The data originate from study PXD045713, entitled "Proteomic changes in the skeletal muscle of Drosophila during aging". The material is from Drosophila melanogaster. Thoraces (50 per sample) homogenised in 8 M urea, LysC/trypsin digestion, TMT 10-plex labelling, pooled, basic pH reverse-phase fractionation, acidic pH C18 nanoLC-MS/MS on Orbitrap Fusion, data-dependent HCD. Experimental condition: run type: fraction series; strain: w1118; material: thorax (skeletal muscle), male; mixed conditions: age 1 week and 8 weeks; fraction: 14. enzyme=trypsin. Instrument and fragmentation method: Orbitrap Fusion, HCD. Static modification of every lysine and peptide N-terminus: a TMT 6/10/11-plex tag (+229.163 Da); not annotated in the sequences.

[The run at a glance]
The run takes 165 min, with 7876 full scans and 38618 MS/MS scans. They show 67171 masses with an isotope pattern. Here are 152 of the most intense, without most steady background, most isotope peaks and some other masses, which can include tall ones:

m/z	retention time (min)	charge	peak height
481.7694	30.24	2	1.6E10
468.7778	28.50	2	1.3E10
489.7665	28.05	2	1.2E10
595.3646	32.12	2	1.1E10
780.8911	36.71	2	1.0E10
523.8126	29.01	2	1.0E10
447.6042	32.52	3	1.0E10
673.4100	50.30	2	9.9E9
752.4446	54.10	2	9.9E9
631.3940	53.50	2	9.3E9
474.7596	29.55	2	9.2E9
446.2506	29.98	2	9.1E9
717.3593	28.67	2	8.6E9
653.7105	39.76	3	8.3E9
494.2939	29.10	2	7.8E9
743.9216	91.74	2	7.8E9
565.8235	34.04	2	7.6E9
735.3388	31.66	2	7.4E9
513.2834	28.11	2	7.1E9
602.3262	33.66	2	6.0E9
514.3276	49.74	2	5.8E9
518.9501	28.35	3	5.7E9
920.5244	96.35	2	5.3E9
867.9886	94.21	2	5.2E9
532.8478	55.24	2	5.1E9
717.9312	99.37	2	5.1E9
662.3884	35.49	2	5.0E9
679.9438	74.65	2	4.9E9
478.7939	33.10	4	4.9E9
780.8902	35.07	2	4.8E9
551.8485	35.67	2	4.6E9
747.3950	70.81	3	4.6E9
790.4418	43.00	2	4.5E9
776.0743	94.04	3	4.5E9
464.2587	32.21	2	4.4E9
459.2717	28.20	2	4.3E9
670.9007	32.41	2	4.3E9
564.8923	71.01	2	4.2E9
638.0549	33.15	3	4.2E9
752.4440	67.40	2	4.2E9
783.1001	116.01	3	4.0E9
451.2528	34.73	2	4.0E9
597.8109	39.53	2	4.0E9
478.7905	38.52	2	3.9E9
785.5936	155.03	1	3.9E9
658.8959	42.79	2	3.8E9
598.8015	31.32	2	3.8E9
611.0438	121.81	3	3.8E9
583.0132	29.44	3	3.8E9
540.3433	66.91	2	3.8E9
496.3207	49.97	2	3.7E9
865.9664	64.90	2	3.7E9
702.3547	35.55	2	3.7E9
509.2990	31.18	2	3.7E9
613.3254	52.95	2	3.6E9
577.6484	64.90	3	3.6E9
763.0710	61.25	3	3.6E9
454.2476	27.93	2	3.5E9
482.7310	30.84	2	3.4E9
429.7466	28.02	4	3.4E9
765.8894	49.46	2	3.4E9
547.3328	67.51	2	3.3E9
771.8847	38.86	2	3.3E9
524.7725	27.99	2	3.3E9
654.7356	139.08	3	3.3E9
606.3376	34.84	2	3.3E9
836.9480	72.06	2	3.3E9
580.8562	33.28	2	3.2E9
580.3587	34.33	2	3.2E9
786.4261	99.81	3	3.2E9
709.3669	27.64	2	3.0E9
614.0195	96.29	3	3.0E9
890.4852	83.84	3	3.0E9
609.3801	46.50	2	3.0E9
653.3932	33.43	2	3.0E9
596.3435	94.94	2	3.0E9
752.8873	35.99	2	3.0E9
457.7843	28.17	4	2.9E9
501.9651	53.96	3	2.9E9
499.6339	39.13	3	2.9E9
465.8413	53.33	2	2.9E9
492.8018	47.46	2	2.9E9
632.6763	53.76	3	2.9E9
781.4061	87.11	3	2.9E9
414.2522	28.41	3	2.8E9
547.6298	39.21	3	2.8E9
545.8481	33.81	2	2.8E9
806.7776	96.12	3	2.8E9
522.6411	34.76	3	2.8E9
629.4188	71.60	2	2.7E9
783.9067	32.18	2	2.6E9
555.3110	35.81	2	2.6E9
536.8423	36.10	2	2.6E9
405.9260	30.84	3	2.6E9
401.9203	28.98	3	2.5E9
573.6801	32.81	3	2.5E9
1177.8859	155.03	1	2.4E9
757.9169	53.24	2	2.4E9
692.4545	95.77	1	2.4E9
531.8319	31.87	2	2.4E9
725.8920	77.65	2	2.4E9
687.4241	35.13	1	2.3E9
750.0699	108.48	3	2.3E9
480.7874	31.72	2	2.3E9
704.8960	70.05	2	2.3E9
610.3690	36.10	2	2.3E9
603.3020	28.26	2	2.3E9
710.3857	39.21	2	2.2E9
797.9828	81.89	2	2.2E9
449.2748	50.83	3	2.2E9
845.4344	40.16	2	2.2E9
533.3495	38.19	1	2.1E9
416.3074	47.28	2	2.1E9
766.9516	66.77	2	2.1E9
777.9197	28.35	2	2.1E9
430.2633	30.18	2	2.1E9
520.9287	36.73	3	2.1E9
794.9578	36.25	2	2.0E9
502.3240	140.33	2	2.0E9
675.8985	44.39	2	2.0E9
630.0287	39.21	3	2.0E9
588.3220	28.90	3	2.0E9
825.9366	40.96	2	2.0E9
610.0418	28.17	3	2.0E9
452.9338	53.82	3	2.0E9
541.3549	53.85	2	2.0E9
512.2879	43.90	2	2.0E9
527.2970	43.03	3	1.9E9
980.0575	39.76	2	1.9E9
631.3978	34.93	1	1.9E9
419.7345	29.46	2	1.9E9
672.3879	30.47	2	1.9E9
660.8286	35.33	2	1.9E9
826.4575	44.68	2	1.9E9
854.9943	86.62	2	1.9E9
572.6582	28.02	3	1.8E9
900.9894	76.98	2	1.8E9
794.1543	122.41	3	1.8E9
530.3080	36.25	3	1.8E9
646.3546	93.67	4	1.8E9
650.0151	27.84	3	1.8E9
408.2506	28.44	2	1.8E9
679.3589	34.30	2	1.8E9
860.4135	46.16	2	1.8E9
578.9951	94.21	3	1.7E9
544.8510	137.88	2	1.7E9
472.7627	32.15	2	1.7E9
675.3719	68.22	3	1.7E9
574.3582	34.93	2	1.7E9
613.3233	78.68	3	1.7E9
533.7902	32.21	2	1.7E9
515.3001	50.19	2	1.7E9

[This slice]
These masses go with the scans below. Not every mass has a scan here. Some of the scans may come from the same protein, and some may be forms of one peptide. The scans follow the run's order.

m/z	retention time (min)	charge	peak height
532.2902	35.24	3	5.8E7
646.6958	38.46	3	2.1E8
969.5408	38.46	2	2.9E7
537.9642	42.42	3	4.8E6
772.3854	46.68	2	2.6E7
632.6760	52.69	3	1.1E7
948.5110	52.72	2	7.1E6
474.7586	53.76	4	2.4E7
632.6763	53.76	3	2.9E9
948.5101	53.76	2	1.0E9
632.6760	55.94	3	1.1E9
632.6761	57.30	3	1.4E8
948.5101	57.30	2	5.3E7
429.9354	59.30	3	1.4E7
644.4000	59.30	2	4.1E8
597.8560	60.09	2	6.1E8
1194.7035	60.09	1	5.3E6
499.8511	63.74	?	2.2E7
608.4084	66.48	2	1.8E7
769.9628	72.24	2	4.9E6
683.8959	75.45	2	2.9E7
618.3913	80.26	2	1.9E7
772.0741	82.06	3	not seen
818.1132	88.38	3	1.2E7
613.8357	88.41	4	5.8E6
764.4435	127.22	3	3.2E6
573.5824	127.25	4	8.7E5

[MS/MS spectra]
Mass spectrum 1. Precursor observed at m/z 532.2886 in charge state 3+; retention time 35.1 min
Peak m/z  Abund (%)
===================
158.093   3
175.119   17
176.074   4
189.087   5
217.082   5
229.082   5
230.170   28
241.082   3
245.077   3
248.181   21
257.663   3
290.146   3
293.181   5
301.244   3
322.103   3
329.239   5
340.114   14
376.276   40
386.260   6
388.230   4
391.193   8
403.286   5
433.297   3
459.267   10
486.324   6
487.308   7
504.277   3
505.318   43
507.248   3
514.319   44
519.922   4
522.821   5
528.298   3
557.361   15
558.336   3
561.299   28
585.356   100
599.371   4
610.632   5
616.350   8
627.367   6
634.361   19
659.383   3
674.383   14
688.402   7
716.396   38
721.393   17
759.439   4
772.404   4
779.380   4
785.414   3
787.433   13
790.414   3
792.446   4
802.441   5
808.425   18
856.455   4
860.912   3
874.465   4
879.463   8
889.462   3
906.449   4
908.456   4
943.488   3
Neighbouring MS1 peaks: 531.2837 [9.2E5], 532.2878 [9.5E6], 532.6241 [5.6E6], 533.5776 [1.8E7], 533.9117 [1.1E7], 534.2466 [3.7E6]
Interpretation: VGQAMASSEEK (confidence 99%)
Protein: Dolichyl-diphosphooligosaccharide--protein glycosyltransferase subunit STT3A (CG1518-RA, B3DN57)
Assigned peaks:
* 189.087 = internal SE-CO
* 217.082 = internal SE
* 230.170 = tag ion
* 301.244 = a1
* 329.239 = b1
* 376.276 = y1
* 386.260 = b2
* 486.324 = a3
* 487.308 = y2-H2O
* 505.318 = y2
* 514.319 = b3
* 557.361 = a4
* 585.356 = b4
* 616.350 = y3-H2O
* 634.361 = y3
* 688.402 = a5
* 716.396 = b5
* 721.393 = y4
* 759.439 = a6
* 787.433 = b6
* 790.414 = y5-H2O
* 808.425 = y5
* 856.455 = b7-H2O
* 874.465 = b7
* 879.463 = y6
* 943.488 = b8-H2O

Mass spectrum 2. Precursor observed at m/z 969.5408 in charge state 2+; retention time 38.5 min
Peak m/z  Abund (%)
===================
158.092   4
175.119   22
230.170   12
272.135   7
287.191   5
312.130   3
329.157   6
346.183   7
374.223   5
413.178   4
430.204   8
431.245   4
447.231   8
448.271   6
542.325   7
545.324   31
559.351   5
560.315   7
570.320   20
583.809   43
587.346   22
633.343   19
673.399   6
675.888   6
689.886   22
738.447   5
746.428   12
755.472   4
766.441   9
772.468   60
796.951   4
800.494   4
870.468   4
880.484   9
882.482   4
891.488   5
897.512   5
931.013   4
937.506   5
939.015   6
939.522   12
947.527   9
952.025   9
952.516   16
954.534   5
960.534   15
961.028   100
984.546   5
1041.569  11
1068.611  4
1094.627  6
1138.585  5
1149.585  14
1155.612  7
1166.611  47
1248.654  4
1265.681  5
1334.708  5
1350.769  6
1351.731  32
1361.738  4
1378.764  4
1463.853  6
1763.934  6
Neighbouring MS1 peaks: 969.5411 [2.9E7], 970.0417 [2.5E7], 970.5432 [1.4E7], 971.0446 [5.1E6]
Interpretation: GSGRPVNGPDVIITGNR (confidence 99%)
Protein: Terribly reduced optic lobes, isoform BD (trol, A0ACD4DAU3)
Assigned peaks:
* 158.092 = y1-NH3
* 175.119 = y1
* 230.170 = tag ion
* 272.135 = y2-NH3
* 287.191 = b1
* 329.157 = y3-NH3
* 346.183 = y3
* 374.223 = b2
* 430.204 = y4-NH3
* 431.245 = b3
* 447.231 = y4
* 559.351 = a4
* 560.315 = y5
* 570.320 = b4-NH3
* 583.809 = b10++
* 587.346 = b4
* 633.343 = b11++
* 673.399 = y6
* 689.886 = b12++
* 746.428 = b13++
* 766.441 = b6-NH3
* 772.468 = y7
* 796.951 = b14++
* 870.468 = y8-NH3
* 880.484 = b7-NH3
* 882.482 = b16++
* 897.512 = b7
* 937.506 = b8-NH3
* 954.534 = b8
* 960.534 = precursor-H2O++
* 961.028 = precursor-NH3++
* 984.546 = y9
* 1041.569 = y10
* 1138.585 = y11-NH3
* 1149.585 = b10-NH3
* 1155.612 = y11
* 1166.611 = b10
* 1248.654 = b11-NH3
* 1265.681 = b11
* 1334.708 = y13-NH3
* 1350.769 = a12
* 1351.731 = y13
* 1361.738 = b12-NH3
* 1378.764 = b12

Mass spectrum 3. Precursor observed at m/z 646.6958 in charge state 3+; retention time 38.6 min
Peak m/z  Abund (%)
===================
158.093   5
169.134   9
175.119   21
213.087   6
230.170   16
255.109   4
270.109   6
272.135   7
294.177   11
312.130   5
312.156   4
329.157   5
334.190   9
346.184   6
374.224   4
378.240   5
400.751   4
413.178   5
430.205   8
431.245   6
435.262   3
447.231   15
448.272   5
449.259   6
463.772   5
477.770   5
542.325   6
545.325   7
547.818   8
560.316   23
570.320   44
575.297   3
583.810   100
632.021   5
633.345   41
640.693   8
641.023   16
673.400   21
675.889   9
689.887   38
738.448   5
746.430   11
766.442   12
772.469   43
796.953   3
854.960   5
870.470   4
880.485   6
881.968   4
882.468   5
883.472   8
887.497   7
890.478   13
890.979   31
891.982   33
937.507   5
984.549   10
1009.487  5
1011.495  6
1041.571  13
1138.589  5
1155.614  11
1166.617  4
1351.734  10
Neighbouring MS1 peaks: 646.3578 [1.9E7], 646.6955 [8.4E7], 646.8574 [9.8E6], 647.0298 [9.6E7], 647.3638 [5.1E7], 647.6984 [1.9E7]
The same neutral mass as scan 2, at another charge and at about the same time. Shared peaks include that scan's y4, y5, y6, y7, y9, y10, y11 and y13.
Interpretation: GSGRPVNGPDVIITGNR (confidence 99%)
Protein: Terribly reduced optic lobes, isoform BD (trol, A0ACD4DAU3)
Assigned peaks:
* 158.093 = y1-NH3
* 175.119 = y1
* 213.087 = internal PD
* 230.170 = tag ion
* 270.109 = internal GPD
* 272.135 = y2-NH3
* 294.177 = b4++
* 312.156 = internal PDV
* 329.157 = y3-NH3
* 334.190 = b5-NH3++
* 346.184 = y3
* 374.224 = b2
* 430.205 = y4-NH3
* 431.245 = b3
* 447.231 = y4
* 449.259 = b7++
* 477.770 = b8++
* 560.316 = y5
* 570.320 = b4-NH3
* 575.297 = b10-NH3++
* 583.810 = b10++
* 633.345 = b11++
* 640.693 = precursor-H2O+++
* 641.023 = precursor-NH3+++
* 673.400 = y6
* 689.887 = b12++
* 746.430 = b13++
* 766.442 = b6-NH3
* 772.469 = y7
* 796.953 = b14++
* 870.470 = y8-NH3
* 880.485 = b7-NH3
* 887.497 = y8
* 937.507 = b8-NH3
* 984.549 = y9
* 1041.571 = y10
* 1138.589 = y11-NH3
* 1155.614 = y11
* 1166.617 = b10
* 1351.734 = y13

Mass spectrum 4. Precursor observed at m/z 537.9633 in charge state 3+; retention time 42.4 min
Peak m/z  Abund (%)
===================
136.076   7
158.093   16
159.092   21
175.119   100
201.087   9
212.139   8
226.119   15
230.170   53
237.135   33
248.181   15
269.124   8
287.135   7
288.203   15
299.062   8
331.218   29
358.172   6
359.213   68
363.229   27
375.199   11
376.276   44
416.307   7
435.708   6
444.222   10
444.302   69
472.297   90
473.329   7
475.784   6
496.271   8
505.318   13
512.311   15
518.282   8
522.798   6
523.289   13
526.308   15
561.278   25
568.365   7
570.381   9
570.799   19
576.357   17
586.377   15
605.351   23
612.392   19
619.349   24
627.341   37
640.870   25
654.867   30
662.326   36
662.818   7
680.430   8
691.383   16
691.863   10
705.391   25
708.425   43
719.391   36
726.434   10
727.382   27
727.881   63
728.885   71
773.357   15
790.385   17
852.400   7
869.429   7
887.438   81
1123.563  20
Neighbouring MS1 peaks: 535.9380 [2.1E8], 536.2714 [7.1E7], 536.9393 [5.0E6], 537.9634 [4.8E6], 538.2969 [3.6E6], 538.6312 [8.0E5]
Interpretation: EIPRPQTWAER (confidence 99%)
Protein: Flightin (fln, P35554)
Assigned peaks:
* 158.093 = y1-NH3
* 159.092 = imm. W
* 175.119 = y1
* 201.087 = internal AE
* 226.119 = internal PQ
* 230.170 = tag ion
* 287.135 = y2-NH3
* 331.218 = a1
* 358.172 = y3-NH3
* 359.213 = b1
* 363.229 = b4++
* 375.199 = y3
* 435.708 = y7-NH3++
* 444.222 = y7++
* 444.302 = a2
* 472.297 = b2
* 475.784 = b6++
* 526.308 = b7++
* 561.278 = y4
* 570.799 = y9++
* 619.349 = b8++
* 627.341 = y10++
* 654.867 = b9++
* 662.326 = y5
* 708.425 = b4-NH3
* 719.391 = b10++
* 773.357 = y6-NH3
* 790.385 = y6
* 869.429 = y7-H2O
* 887.438 = y7
* 1123.563 = y9-NH3

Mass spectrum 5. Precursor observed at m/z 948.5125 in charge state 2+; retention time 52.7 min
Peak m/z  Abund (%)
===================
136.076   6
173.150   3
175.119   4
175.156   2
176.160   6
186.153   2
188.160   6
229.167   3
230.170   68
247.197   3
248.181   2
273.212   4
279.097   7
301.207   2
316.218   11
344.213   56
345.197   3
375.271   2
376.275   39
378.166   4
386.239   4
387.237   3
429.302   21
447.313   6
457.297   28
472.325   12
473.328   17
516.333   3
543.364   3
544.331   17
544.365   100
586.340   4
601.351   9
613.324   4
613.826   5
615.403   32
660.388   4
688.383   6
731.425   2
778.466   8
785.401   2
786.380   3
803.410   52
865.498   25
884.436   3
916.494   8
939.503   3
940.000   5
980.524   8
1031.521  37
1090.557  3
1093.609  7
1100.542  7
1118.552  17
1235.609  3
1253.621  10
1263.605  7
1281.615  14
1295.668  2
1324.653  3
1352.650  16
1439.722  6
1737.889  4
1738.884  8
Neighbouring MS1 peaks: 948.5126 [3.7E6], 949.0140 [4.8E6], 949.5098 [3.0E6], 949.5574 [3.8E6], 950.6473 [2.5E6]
Interpretation: NISGSDIDSYAPAK (confidence 99%)
Protein: Flightin (fln, P35554)
Assigned peaks:
* 136.076 = imm. Y
* 230.170 = tag ion
* 316.218 = a1
* 344.213 = b1
* 376.275 = y1
* 429.302 = a2
* 447.313 = y2
* 457.297 = b2
* 516.333 = a3
* 544.331 = b3
* 544.365 = y3
* 601.351 = b4
* 615.403 = y4
* 660.388 = a5
* 688.383 = b5
* 778.466 = y5
* 785.401 = b6-H2O
* 786.380 = b6-NH3
* 803.410 = b6
* 865.498 = y6
* 916.494 = b7
* 939.503 = precursor-H2O++
* 940.000 = precursor-NH3++
* 980.524 = y7
* 1031.521 = b8
* 1090.557 = a9
* 1093.609 = y8
* 1100.542 = b9-H2O
* 1118.552 = b9
* 1253.621 = a10
* 1263.605 = b10-H2O
* 1281.615 = b10
* 1295.668 = y10
* 1324.653 = a11
* 1352.650 = b11
* 1439.722 = y12

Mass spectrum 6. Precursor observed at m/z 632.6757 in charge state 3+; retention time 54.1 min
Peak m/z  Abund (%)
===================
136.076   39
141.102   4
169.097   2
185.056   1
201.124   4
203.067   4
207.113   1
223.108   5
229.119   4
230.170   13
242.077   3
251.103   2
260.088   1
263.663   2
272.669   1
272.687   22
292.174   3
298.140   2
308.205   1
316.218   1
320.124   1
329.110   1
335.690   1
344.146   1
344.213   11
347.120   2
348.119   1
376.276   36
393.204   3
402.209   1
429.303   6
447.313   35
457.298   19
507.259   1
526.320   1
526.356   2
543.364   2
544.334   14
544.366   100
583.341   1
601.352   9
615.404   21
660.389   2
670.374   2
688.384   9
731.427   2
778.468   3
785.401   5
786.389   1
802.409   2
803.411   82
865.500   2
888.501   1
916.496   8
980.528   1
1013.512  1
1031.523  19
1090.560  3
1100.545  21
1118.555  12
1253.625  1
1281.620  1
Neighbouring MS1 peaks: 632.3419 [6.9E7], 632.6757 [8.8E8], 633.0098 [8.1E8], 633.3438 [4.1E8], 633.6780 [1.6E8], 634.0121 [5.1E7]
Same neutral mass as scan 5, at another charge. The peaks in common include scan 5's b10, y1, y2, y3, y4, y5, y6 and y7.
Interpretation: NISGSDIDSYAPAK (confidence 99%)
Protein: Flightin (fln, P35554)
Assigned peaks:
* 136.076 = imm. Y
* 141.102 = internal AP-CO
* 169.097 = internal AP
* 185.056 = internal SD-H2O
* 201.124 = internal IS
* 203.067 = internal SD
* 223.108 = internal SY-CO
* 229.119 = internal DI
* 230.170 = tag ion
* 242.077 = internal GSD-H2O
* 251.103 = internal SY
* 260.088 = internal GSD
* 272.687 = y3++
* 308.205 = y4++
* 316.218 = a1
* 344.146 = internal DID
* 344.213 = b1
* 347.120 = internal SGSD
* 376.276 = y1
* 429.303 = a2
* 447.313 = y2
* 457.298 = b2
* 526.320 = b3-H2O
* 526.356 = y3-H2O
* 544.334 = b3
* 544.366 = y3
* 583.341 = b4-H2O
* 601.352 = b4
* 615.404 = y4
* 660.389 = a5
* 670.374 = b5-H2O
* 688.384 = b5
* 778.468 = y5
* 785.401 = b6-H2O
* 786.389 = b6-NH3
* 803.411 = b6
* 865.500 = y6
* 888.501 = a7
* 916.496 = b7
* 980.528 = y7
* 1013.512 = b8-H2O
* 1031.523 = b8
* 1090.560 = a9
* 1100.545 = b9-H2O
* 1118.555 = b9
* 1253.625 = a10
* 1281.620 = b10

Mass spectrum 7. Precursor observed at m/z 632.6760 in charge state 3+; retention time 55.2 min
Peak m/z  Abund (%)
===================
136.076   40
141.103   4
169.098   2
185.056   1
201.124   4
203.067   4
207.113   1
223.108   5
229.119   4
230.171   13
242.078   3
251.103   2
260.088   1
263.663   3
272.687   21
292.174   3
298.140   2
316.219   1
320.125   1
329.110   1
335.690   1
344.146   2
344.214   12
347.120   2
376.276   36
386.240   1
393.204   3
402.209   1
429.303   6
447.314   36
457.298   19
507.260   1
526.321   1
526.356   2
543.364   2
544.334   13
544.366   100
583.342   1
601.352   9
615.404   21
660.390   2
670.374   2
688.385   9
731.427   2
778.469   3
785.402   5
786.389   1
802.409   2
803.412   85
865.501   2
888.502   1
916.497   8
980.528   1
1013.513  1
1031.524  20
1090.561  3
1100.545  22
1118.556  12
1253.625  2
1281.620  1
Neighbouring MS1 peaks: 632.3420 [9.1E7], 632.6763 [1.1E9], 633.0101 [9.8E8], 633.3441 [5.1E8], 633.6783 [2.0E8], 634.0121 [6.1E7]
The same precursor as scan 6. The peaks in common include that scan's y1, y2, y3, y3++, y4, y5, y6 and y7.
Interpretation: NISGSDIDSYAPAK (confidence 99%)
Protein: Flightin (fln, P35554)
Assigned peaks:
* 136.076 = imm. Y
* 141.103 = internal AP-CO
* 169.098 = internal AP
* 185.056 = internal SD-H2O
* 201.124 = internal IS
* 203.067 = internal SD
* 223.108 = internal SY-CO
* 229.119 = internal DI
* 230.171 = tag ion
* 242.078 = internal GSD-H2O
* 251.103 = internal SY
* 260.088 = internal GSD
* 272.687 = y3++
* 316.219 = a1
* 344.146 = internal DID
* 344.214 = b1
* 347.120 = internal SGSD
* 376.276 = y1
* 429.303 = a2
* 447.314 = y2
* 457.298 = b2
* 526.321 = b3-H2O
* 526.356 = y3-H2O
* 544.334 = b3
* 544.366 = y3
* 583.342 = b4-H2O
* 601.352 = b4
* 615.404 = y4
* 660.390 = a5
* 670.374 = b5-H2O
* 688.385 = b5
* 778.469 = y5
* 785.402 = b6-H2O
* 786.389 = b6-NH3
* 803.412 = b6
* 865.501 = y6
* 888.502 = a7
* 916.497 = b7
* 980.528 = y7
* 1013.513 = b8-H2O
* 1031.524 = b8
* 1090.561 = a9
* 1100.545 = b9-H2O
* 1118.556 = b9
* 1253.625 = a10
* 1281.620 = b10

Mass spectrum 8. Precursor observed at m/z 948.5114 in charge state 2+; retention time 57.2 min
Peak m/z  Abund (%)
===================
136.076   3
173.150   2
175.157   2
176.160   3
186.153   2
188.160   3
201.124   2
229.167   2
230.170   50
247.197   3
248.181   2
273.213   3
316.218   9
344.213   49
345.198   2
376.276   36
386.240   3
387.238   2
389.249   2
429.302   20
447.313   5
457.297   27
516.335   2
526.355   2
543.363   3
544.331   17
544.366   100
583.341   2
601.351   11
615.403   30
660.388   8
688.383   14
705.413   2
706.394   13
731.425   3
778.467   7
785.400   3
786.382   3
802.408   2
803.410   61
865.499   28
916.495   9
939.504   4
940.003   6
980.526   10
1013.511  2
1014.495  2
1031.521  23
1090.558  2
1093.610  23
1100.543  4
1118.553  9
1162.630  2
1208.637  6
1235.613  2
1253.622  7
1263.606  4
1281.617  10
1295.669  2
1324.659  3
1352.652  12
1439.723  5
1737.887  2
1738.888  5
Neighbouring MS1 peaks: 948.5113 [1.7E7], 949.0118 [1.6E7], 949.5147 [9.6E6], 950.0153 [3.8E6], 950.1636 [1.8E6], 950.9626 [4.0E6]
Same neutral mass as scan 7, in a different charge state, but 2 min later. Shared peaks include that scan's b10, y1, y2, y3, y4, y5, y6 and y7.
Interpretation: NISGSDIDSYAPAK (confidence 99%)
Protein: Flightin (fln, P35554)
Assigned peaks:
* 136.076 = imm. Y
* 201.124 = internal IS
* 230.170 = tag ion
* 316.218 = a1
* 344.213 = b1
* 376.276 = y1
* 429.302 = a2
* 447.313 = y2
* 457.297 = b2
* 516.335 = a3
* 526.355 = y3-H2O
* 544.331 = b3
* 544.366 = y3
* 583.341 = b4-H2O
* 601.351 = b4
* 615.403 = y4
* 660.388 = a5
* 688.383 = b5
* 778.467 = y5
* 785.400 = b6-H2O
* 786.382 = b6-NH3
* 803.410 = b6
* 865.499 = y6
* 916.495 = b7
* 939.504 = precursor-H2O++
* 940.003 = precursor-NH3++
* 980.526 = y7
* 1013.511 = b8-H2O
* 1014.495 = b8-NH3
* 1031.521 = b8
* 1090.558 = a9
* 1093.610 = y8
* 1100.543 = b9-H2O
* 1118.553 = b9
* 1208.637 = y9
* 1253.622 = a10
* 1263.606 = b10-H2O
* 1281.617 = b10
* 1295.669 = y10
* 1324.659 = a11
* 1352.652 = b11
* 1439.723 = y12

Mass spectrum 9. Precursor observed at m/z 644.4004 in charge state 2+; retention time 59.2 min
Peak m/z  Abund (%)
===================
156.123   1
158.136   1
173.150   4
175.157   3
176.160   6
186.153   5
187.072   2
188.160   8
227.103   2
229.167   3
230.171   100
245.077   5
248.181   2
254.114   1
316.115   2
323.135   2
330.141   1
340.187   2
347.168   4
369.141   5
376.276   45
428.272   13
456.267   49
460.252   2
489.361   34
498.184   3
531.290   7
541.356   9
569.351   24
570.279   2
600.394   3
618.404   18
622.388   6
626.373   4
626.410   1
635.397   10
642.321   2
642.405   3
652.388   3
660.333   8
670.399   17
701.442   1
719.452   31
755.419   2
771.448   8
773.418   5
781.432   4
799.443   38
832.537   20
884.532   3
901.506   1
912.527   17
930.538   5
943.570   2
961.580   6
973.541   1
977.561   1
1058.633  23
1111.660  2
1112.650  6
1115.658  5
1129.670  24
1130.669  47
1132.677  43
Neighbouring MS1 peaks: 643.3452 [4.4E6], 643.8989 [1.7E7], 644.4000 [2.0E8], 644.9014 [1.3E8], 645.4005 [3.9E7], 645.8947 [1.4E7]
Interpretation: PELTEIK (confidence 99%)
Protein: Nascent polypeptide-associated complex subunit alpha (Nacalpha, Q94518)
Assigned peaks:
* 230.171 = tag ion
* 376.276 = y1
* 428.272 = a2
* 456.267 = b2
* 489.361 = y2
* 541.356 = a3
* 569.351 = b3
* 600.394 = y3-H2O
* 618.404 = y3
* 635.397 = precursor-H2O++
* 642.405 = a4
* 652.388 = b4-H2O
* 670.399 = b4
* 701.442 = y4-H2O
* 719.452 = y4
* 771.448 = a5
* 781.432 = b5-H2O
* 799.443 = b5
* 832.537 = y5
* 884.532 = a6
* 912.527 = b6
* 943.570 = y6-H2O
* 961.580 = y6

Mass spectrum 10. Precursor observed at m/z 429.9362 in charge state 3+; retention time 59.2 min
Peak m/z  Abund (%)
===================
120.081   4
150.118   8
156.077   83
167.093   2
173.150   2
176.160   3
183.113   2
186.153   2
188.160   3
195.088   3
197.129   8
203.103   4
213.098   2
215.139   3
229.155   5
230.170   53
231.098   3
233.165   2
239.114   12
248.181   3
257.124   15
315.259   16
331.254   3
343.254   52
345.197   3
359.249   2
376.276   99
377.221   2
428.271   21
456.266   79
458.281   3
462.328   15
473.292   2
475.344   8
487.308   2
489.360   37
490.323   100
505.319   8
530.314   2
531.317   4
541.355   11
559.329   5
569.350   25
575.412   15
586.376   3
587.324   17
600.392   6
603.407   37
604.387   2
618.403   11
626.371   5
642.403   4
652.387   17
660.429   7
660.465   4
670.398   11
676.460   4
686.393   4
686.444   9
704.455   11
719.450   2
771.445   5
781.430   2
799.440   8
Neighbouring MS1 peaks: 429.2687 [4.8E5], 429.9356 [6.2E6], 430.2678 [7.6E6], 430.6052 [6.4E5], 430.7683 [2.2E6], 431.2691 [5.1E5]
Same neutral mass as scan 9, in a different charge state and at about the same time. Recurring here: that scan's b2, b3, b4, b5, y1, y2, y3 and y4.
Interpretation: PELTEIK (confidence 99%)
Protein: Nascent polypeptide-associated complex subunit alpha (Nacalpha, Q94518)
Assigned peaks:
* 230.170 = tag ion
* 359.249 = y1-NH3
* 376.276 = y1
* 428.271 = a2
* 456.266 = b2
* 489.360 = y2
* 541.355 = a3
* 569.350 = b3
* 600.392 = y3-H2O
* 618.403 = y3
* 642.403 = a4
* 652.387 = b4-H2O
* 670.398 = b4
* 719.450 = y4
* 771.445 = a5
* 781.430 = b5-H2O
* 799.440 = b5

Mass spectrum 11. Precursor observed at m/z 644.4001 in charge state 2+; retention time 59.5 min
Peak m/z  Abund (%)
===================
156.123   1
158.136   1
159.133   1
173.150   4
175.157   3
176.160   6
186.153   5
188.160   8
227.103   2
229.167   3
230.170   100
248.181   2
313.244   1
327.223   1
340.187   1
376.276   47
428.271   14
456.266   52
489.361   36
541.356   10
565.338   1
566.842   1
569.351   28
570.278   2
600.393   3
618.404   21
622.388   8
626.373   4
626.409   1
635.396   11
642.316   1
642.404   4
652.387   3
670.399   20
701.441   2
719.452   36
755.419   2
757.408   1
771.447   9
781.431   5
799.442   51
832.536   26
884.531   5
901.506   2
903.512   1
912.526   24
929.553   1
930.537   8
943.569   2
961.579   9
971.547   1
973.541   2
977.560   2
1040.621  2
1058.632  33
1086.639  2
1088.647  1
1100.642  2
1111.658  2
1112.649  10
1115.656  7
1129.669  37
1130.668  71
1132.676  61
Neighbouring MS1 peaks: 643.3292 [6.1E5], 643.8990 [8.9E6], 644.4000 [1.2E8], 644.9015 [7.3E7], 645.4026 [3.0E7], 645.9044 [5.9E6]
Same precursor as scan 9 and at about the same time. The peaks in common include that scan's b5, b6, y1, y2, y3, y4, y5 and y6.
Interpretation: PELTEIK (confidence 99%)
Protein: Nascent polypeptide-associated complex subunit alpha (Nacalpha, Q94518)
Assigned peaks:
* 230.170 = tag ion
* 327.223 = b1
* 376.276 = y1
* 428.271 = a2
* 456.266 = b2
* 489.361 = y2
* 541.356 = a3
* 569.351 = b3
* 600.393 = y3-H2O
* 618.404 = y3
* 635.396 = precursor-H2O++
* 642.404 = a4
* 652.387 = b4-H2O
* 670.399 = b4
* 701.441 = y4-H2O
* 719.452 = y4
* 771.447 = a5
* 781.431 = b5-H2O
* 799.442 = b5
* 832.536 = y5
* 884.531 = a6
* 912.526 = b6
* 943.569 = y6-H2O
* 961.579 = y6

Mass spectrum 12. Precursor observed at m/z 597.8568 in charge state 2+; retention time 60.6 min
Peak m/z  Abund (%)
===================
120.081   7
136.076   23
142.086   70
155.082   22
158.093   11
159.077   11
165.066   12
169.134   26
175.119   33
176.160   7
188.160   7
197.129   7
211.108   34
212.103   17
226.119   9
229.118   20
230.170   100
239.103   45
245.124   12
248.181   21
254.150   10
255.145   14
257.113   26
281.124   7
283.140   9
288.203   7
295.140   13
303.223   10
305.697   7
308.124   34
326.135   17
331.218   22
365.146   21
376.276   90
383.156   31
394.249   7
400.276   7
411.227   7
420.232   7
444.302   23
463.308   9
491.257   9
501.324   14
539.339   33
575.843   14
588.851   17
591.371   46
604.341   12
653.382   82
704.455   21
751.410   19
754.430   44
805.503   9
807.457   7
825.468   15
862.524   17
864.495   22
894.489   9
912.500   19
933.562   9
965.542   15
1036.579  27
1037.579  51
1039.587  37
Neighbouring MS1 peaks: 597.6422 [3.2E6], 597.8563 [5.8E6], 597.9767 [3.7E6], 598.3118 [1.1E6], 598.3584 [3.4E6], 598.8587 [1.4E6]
Interpretation: TLFITGASR (confidence 99%)
Protein: Hydroxysteroid dehydrogenase-like protein 2 (Hsdl2, Q9VB10)
Assigned peaks:
* 120.081 = imm. F
* 158.093 = y1-NH3
* 175.119 = y1
* 230.170 = tag ion
* 245.124 = y2-NH3
* 303.223 = a1
* 331.218 = b1
* 444.302 = b2
* 491.257 = y5
* 588.851 = precursor-H2O++
* 591.371 = b3
* 604.341 = y6
* 704.455 = b4
* 751.410 = y7
* 805.503 = b5
* 862.524 = b6
* 864.495 = y8
* 933.562 = b7

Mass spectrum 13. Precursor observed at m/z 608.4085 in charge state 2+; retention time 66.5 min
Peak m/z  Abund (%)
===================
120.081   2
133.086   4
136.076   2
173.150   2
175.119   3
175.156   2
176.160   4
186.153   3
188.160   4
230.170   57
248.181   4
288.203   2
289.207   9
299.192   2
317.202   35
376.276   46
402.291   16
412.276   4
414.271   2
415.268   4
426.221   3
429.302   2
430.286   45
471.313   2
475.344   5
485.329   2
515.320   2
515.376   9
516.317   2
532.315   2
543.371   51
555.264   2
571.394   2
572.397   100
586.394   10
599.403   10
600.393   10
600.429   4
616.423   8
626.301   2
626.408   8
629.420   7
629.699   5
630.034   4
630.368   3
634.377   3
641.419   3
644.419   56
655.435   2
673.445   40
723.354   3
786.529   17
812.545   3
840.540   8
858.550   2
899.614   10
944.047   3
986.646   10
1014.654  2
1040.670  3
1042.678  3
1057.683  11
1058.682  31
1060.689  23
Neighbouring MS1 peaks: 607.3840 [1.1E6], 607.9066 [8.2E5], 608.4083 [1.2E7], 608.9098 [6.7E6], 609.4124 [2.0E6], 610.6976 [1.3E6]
Interpretation: SLLTPVK (confidence 99%)
Protein: Phosphatidylinositol 4-phosphate 5-kinase type-1 sktl (sktl, Q9W2R3)
Assigned peaks:
* 230.170 = tag ion
* 289.207 = a1
* 317.202 = b1
* 376.276 = y1
* 402.291 = a2
* 412.276 = b2-H2O
* 430.286 = b2
* 475.344 = y2
* 515.376 = a3
* 543.371 = b3
* 572.397 = y3
* 599.403 = precursor-H2O++
* 616.423 = a4
* 626.408 = b4-H2O
* 644.419 = b4
* 655.435 = y4-H2O
* 673.445 = y4
* 786.529 = y5
* 812.545 = a6
* 840.540 = b6
* 899.614 = y6

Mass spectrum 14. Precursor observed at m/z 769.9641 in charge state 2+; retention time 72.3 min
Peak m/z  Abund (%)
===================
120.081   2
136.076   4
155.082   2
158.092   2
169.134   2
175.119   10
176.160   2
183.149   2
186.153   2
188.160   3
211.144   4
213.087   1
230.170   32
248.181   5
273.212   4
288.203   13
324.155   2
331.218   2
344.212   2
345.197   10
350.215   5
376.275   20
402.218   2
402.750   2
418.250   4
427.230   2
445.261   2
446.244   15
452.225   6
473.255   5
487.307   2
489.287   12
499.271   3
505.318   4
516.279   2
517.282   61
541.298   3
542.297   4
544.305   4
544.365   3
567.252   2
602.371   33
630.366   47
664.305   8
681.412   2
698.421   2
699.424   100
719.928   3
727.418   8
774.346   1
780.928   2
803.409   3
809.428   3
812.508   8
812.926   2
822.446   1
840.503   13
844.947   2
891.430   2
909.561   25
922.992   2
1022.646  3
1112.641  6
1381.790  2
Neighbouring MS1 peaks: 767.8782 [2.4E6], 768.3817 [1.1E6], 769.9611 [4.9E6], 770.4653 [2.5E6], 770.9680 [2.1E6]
Interpretation: DTAIPLPPEK (confidence 99%)
Protein: Protein deacetylase HDAC6 (HDAC6, M9PJN5)
Assigned peaks:
* 183.149 = internal IP-CO
* 211.144 = internal IP
* 230.170 = tag ion
* 324.155 = internal PPE
* 345.197 = b1
* 376.275 = y1
* 418.250 = a2
* 446.244 = b2
* 487.307 = y2-H2O
* 489.287 = a3
* 499.271 = b3-H2O
* 505.318 = y2
* 517.282 = b3
* 602.371 = y3
* 630.366 = b4
* 681.412 = y4-H2O
* 699.424 = y4
* 727.418 = b5
* 812.508 = y5
* 840.503 = b6
* 909.561 = y6
* 1022.646 = y7

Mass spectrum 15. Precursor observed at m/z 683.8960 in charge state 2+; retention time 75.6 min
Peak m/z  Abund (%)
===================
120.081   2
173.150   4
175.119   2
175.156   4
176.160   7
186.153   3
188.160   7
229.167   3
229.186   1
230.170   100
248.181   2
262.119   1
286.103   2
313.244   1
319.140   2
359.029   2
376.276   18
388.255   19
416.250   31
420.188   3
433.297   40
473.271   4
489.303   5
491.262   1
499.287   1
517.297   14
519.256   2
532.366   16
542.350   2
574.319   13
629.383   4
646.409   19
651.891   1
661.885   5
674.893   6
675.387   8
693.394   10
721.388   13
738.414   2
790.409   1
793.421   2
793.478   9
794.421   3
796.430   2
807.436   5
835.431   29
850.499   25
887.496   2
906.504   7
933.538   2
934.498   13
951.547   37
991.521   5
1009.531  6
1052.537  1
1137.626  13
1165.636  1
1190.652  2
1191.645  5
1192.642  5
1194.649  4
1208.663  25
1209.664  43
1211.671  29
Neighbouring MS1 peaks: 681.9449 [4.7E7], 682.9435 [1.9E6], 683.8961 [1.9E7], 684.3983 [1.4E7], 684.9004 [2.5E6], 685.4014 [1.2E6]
Interpretation: WTGFNVGK (confidence 99%)
Protein: Phosphatidylserine decarboxylase proenzyme, mitochondrial (CG5991-RB, C6TPB6)
Assigned peaks:
* 120.081 = imm. F
* 230.170 = tag ion
* 262.119 = internal FN
* 319.140 = internal GFN
* 376.276 = y1
* 388.255 = a1
* 416.250 = b1
* 420.188 = internal TGFN
* 433.297 = y2
* 489.303 = a2
* 499.287 = b2-H2O
* 517.297 = b2
* 532.366 = y3
* 574.319 = b3
* 629.383 = y4-NH3
* 646.409 = y4
* 674.893 = precursor-H2O++
* 675.387 = precursor-NH3++
* 693.394 = a4
* 721.388 = b4
* 793.478 = y5
* 807.436 = a5
* 835.431 = b5
* 850.499 = y6
* 906.504 = a6
* 933.538 = y7-H2O
* 934.498 = b6
* 951.547 = y7
* 991.521 = b7

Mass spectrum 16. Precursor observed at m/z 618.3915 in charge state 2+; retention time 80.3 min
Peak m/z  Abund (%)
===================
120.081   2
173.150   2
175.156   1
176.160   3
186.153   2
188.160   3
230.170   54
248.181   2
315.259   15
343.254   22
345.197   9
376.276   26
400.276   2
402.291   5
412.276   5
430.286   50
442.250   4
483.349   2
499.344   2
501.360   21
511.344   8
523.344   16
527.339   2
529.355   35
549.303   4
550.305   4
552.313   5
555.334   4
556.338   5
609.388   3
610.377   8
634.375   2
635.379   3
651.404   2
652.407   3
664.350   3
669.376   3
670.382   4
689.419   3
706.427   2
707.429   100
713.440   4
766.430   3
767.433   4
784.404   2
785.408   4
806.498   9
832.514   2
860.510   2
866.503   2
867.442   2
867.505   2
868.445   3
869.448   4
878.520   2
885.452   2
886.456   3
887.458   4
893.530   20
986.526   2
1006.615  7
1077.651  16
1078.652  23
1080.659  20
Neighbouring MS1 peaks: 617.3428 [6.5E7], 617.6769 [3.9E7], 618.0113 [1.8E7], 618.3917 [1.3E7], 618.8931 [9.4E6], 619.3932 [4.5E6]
Interpretation: LSVPSFK (confidence 99%)
Protein: Protein deacetylase HDAC6 (HDAC6, M9PJN5)
Assigned peaks:
* 120.081 = imm. F
* 230.170 = tag ion
* 315.259 = a1
* 343.254 = b1
* 376.276 = y1
* 402.291 = a2
* 412.276 = b2-H2O
* 430.286 = b2
* 501.360 = a3
* 511.344 = b3-H2O
* 523.344 = y2
* 529.355 = b3
* 609.388 = precursor-H2O++
* 610.377 = y3
* 689.419 = y4-H2O
* 707.429 = y4
* 713.440 = b5
* 806.498 = y5
* 832.514 = a6
* 860.510 = b6
* 893.530 = y6
Likely also present: DPLNDTVVDQFK (3+), giving b2 442.250, b3 555.334, y3 651.404, b4 669.376, y4 766.430, b5 784.404, b6 885.452

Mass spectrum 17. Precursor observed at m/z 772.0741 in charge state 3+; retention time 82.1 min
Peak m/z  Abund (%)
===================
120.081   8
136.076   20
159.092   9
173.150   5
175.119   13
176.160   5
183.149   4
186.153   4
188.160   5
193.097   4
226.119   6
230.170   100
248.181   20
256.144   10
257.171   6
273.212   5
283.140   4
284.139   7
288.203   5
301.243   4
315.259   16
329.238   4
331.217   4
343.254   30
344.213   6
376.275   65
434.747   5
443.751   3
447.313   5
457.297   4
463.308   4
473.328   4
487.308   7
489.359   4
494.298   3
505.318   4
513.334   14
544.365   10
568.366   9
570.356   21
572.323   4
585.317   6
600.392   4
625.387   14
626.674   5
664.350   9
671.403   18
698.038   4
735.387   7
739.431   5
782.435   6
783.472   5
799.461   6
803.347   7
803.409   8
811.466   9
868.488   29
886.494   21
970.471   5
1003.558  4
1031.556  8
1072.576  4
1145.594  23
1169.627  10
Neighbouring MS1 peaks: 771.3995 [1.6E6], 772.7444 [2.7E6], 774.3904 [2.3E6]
Interpretation: IPQGWGYNPWSQTGHK (confidence 99%)
Protein: HL04814p (slf, Q8SZK9)
Assigned peaks:
* 136.076 = imm. Y
* 159.092 = imm. W
* 226.119 = internal PQ
* 230.170 = tag ion
* 256.144 = internal PW-CO
* 257.171 = y2++
* 283.140 = internal PQG
* 284.139 = internal PW
* 315.259 = a1
* 343.254 = b1
* 376.275 = y1
* 434.747 = y6-H2O++
* 443.751 = y6++
* 513.334 = y2
* 568.366 = b3
* 570.356 = y3
* 585.317 = y8++
* 625.387 = b4
* 671.403 = y4
* 782.435 = y5-NH3
* 783.472 = a5
* 799.461 = y5
* 811.466 = b5
* 868.488 = b6
* 886.494 = y6
* 1003.558 = a7
* 1031.556 = b7
* 1072.576 = y7
* 1145.594 = b8
* 1169.627 = y8

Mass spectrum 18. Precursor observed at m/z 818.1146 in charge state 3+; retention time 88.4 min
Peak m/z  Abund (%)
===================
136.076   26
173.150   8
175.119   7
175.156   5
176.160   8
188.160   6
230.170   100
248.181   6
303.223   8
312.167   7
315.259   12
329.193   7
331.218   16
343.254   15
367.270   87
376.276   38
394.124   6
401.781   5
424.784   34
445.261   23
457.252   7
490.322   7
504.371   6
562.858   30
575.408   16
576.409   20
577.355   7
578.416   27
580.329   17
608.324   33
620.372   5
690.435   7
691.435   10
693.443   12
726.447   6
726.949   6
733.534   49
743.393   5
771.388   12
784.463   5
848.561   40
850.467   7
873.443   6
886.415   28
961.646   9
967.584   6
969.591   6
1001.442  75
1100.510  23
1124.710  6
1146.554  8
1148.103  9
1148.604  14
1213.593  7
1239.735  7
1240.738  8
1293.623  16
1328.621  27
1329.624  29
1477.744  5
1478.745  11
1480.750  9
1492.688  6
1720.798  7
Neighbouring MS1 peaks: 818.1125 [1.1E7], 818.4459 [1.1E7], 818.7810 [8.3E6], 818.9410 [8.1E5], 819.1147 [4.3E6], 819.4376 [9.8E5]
Interpretation: TNYYDDVIDYIDKK (confidence 99%)
Protein: Flightin (fln, P35554)
Assigned peaks:
* 136.076 = imm. Y
* 230.170 = tag ion
* 303.223 = a1
* 331.218 = b1
* 367.270 = y2++
* 376.276 = y1
* 394.124 = internal YDD
* 424.784 = y3++
* 445.261 = b2
* 562.858 = y5++
* 580.329 = a3
* 608.324 = b3
* 620.372 = y6++
* 726.447 = y8++
* 726.949 = y8++ M+1
* 733.534 = y2
* 743.393 = a4
* 771.388 = b4
* 848.561 = y3
* 886.415 = b5
* 961.646 = y4
* 1001.442 = b6
* 1100.510 = b7
* 1124.710 = y5
* 1213.593 = b8
* 1239.735 = y6
* 1240.738 = y6 M+1
* 1328.621 = b9
* 1329.624 = b9 M+1

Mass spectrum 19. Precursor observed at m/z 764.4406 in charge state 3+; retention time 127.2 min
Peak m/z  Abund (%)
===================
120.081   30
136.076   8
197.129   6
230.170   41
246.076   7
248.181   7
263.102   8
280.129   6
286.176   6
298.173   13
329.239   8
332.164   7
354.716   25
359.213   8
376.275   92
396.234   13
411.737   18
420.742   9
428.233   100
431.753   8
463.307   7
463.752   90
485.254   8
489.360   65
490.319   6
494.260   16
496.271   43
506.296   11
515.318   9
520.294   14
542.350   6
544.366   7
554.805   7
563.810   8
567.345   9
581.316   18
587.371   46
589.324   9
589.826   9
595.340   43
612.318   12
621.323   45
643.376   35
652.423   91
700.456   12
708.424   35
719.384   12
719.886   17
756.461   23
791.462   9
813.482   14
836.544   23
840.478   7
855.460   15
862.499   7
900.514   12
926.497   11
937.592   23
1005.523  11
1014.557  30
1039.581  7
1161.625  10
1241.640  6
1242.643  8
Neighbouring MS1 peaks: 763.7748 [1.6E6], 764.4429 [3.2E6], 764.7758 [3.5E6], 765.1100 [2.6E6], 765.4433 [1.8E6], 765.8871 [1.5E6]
Interpretation: EHVLM(ox)ALSDITAIYIK (confidence 99%)
Protein: Terribly reduced optic lobes, isoform BD (trol, A0ACD4DAU3)
Assigned peaks:
* 136.076 = imm. Y
* 230.170 = tag ion
* 286.176 = internal ITA
* 298.173 = b3++
* 332.164 = internal LM(ox)A
* 354.716 = b4++
* 359.213 = b1
* 376.275 = y1
* 428.233 = b5++
* 463.752 = b6++
* 489.360 = y2
* 496.271 = b2
* 520.294 = b7++
* 554.805 = b8-H2O++
* 563.810 = b8++
* 567.345 = a3
* 595.340 = b3
* 612.318 = b9-H2O++
* 621.323 = b9++
* 652.423 = y3
* 708.424 = b4
* 719.384 = b11-H2O++
* 719.886 = b11-H2O++ M+1
* 791.462 = b5-CH4SO
* 836.544 = y5
* 840.478 = y13-NH3++
* 855.460 = b5
* 862.499 = b6-CH4SO
* 926.497 = b6
* 937.592 = y6
* 1039.581 = b7
* 1241.640 = b9
* 1242.643 = b9 M+1

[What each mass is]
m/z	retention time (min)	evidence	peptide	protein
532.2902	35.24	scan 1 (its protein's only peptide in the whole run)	VGQAMASSEEK	Dolichyl-diphosphooligosaccharide--protein glycosyltransferase subunit STT3A (B3DN57) (rests on one peptide)
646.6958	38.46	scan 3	GSGRPVNGPDVIITGNR	trol
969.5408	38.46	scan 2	GSGRPVNGPDVIITGNR	trol
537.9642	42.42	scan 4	EIPRPQTWAER	fln
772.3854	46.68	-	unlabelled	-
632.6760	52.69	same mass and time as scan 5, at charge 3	NISGSDIDSYAPAK	fln
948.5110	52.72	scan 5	NISGSDIDSYAPAK	fln
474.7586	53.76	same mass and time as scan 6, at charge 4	NISGSDIDSYAPAK	fln
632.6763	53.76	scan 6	NISGSDIDSYAPAK	fln
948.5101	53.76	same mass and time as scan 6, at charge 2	NISGSDIDSYAPAK	fln
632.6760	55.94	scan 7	NISGSDIDSYAPAK	fln
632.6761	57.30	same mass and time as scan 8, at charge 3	NISGSDIDSYAPAK	fln
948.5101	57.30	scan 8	NISGSDIDSYAPAK	fln
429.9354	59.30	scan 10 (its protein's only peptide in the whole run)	PELTEIK	Nacalpha (rests on one peptide)
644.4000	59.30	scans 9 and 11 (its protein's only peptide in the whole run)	PELTEIK	Nacalpha (rests on one peptide)
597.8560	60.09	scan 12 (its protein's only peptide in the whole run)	TLFITGASR	Hsdl2 (rests on one peptide)
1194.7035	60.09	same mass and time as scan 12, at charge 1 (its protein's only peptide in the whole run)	TLFITGASR	Hsdl2 (rests on one peptide)
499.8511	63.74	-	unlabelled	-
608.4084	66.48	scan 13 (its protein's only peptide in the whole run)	SLLTPVK	sktl (rests on one peptide)
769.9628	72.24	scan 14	DTAIPLPPEK	HDAC6
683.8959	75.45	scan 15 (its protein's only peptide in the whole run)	WTGFNVGK	Phosphatidylserine decarboxylase proenzyme, mitochondrial (C6TPB6) (rests on one peptide)
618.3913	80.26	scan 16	LSVPSFK	HDAC6
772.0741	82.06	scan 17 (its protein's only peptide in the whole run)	IPQGWGYNPWSQTGHK	slf (rests on one peptide)
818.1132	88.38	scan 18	TNYYDDVIDYIDKK	fln
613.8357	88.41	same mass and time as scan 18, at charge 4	TNYYDDVIDYIDKK	fln
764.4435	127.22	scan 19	EHVLM(ox)ALSDITAIYIK	trol
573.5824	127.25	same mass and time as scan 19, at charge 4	EHVLM(ox)ALSDITAIYIK	trol

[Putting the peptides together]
- Scans 2, 3 and 19: 2 peptides of Terribly reduced optic lobes, isoform BD (trol, A0ACD4DAU3). These scans cover residues 1775-1791 and 2200-2215 of its 4489 residues.
- Scans 4, 5, 6, 7, 8 and 18: 3 peptides of Flightin (fln, P35554). These scans cover residues 101-114, 121-131 and 137-150 of its 182 residues.
- Scans 14 and 16: 2 peptides of Protein deacetylase HDAC6 (HDAC6, M9PJN5). These scans cover residues 501-510 and 527-533 of its 1179 residues.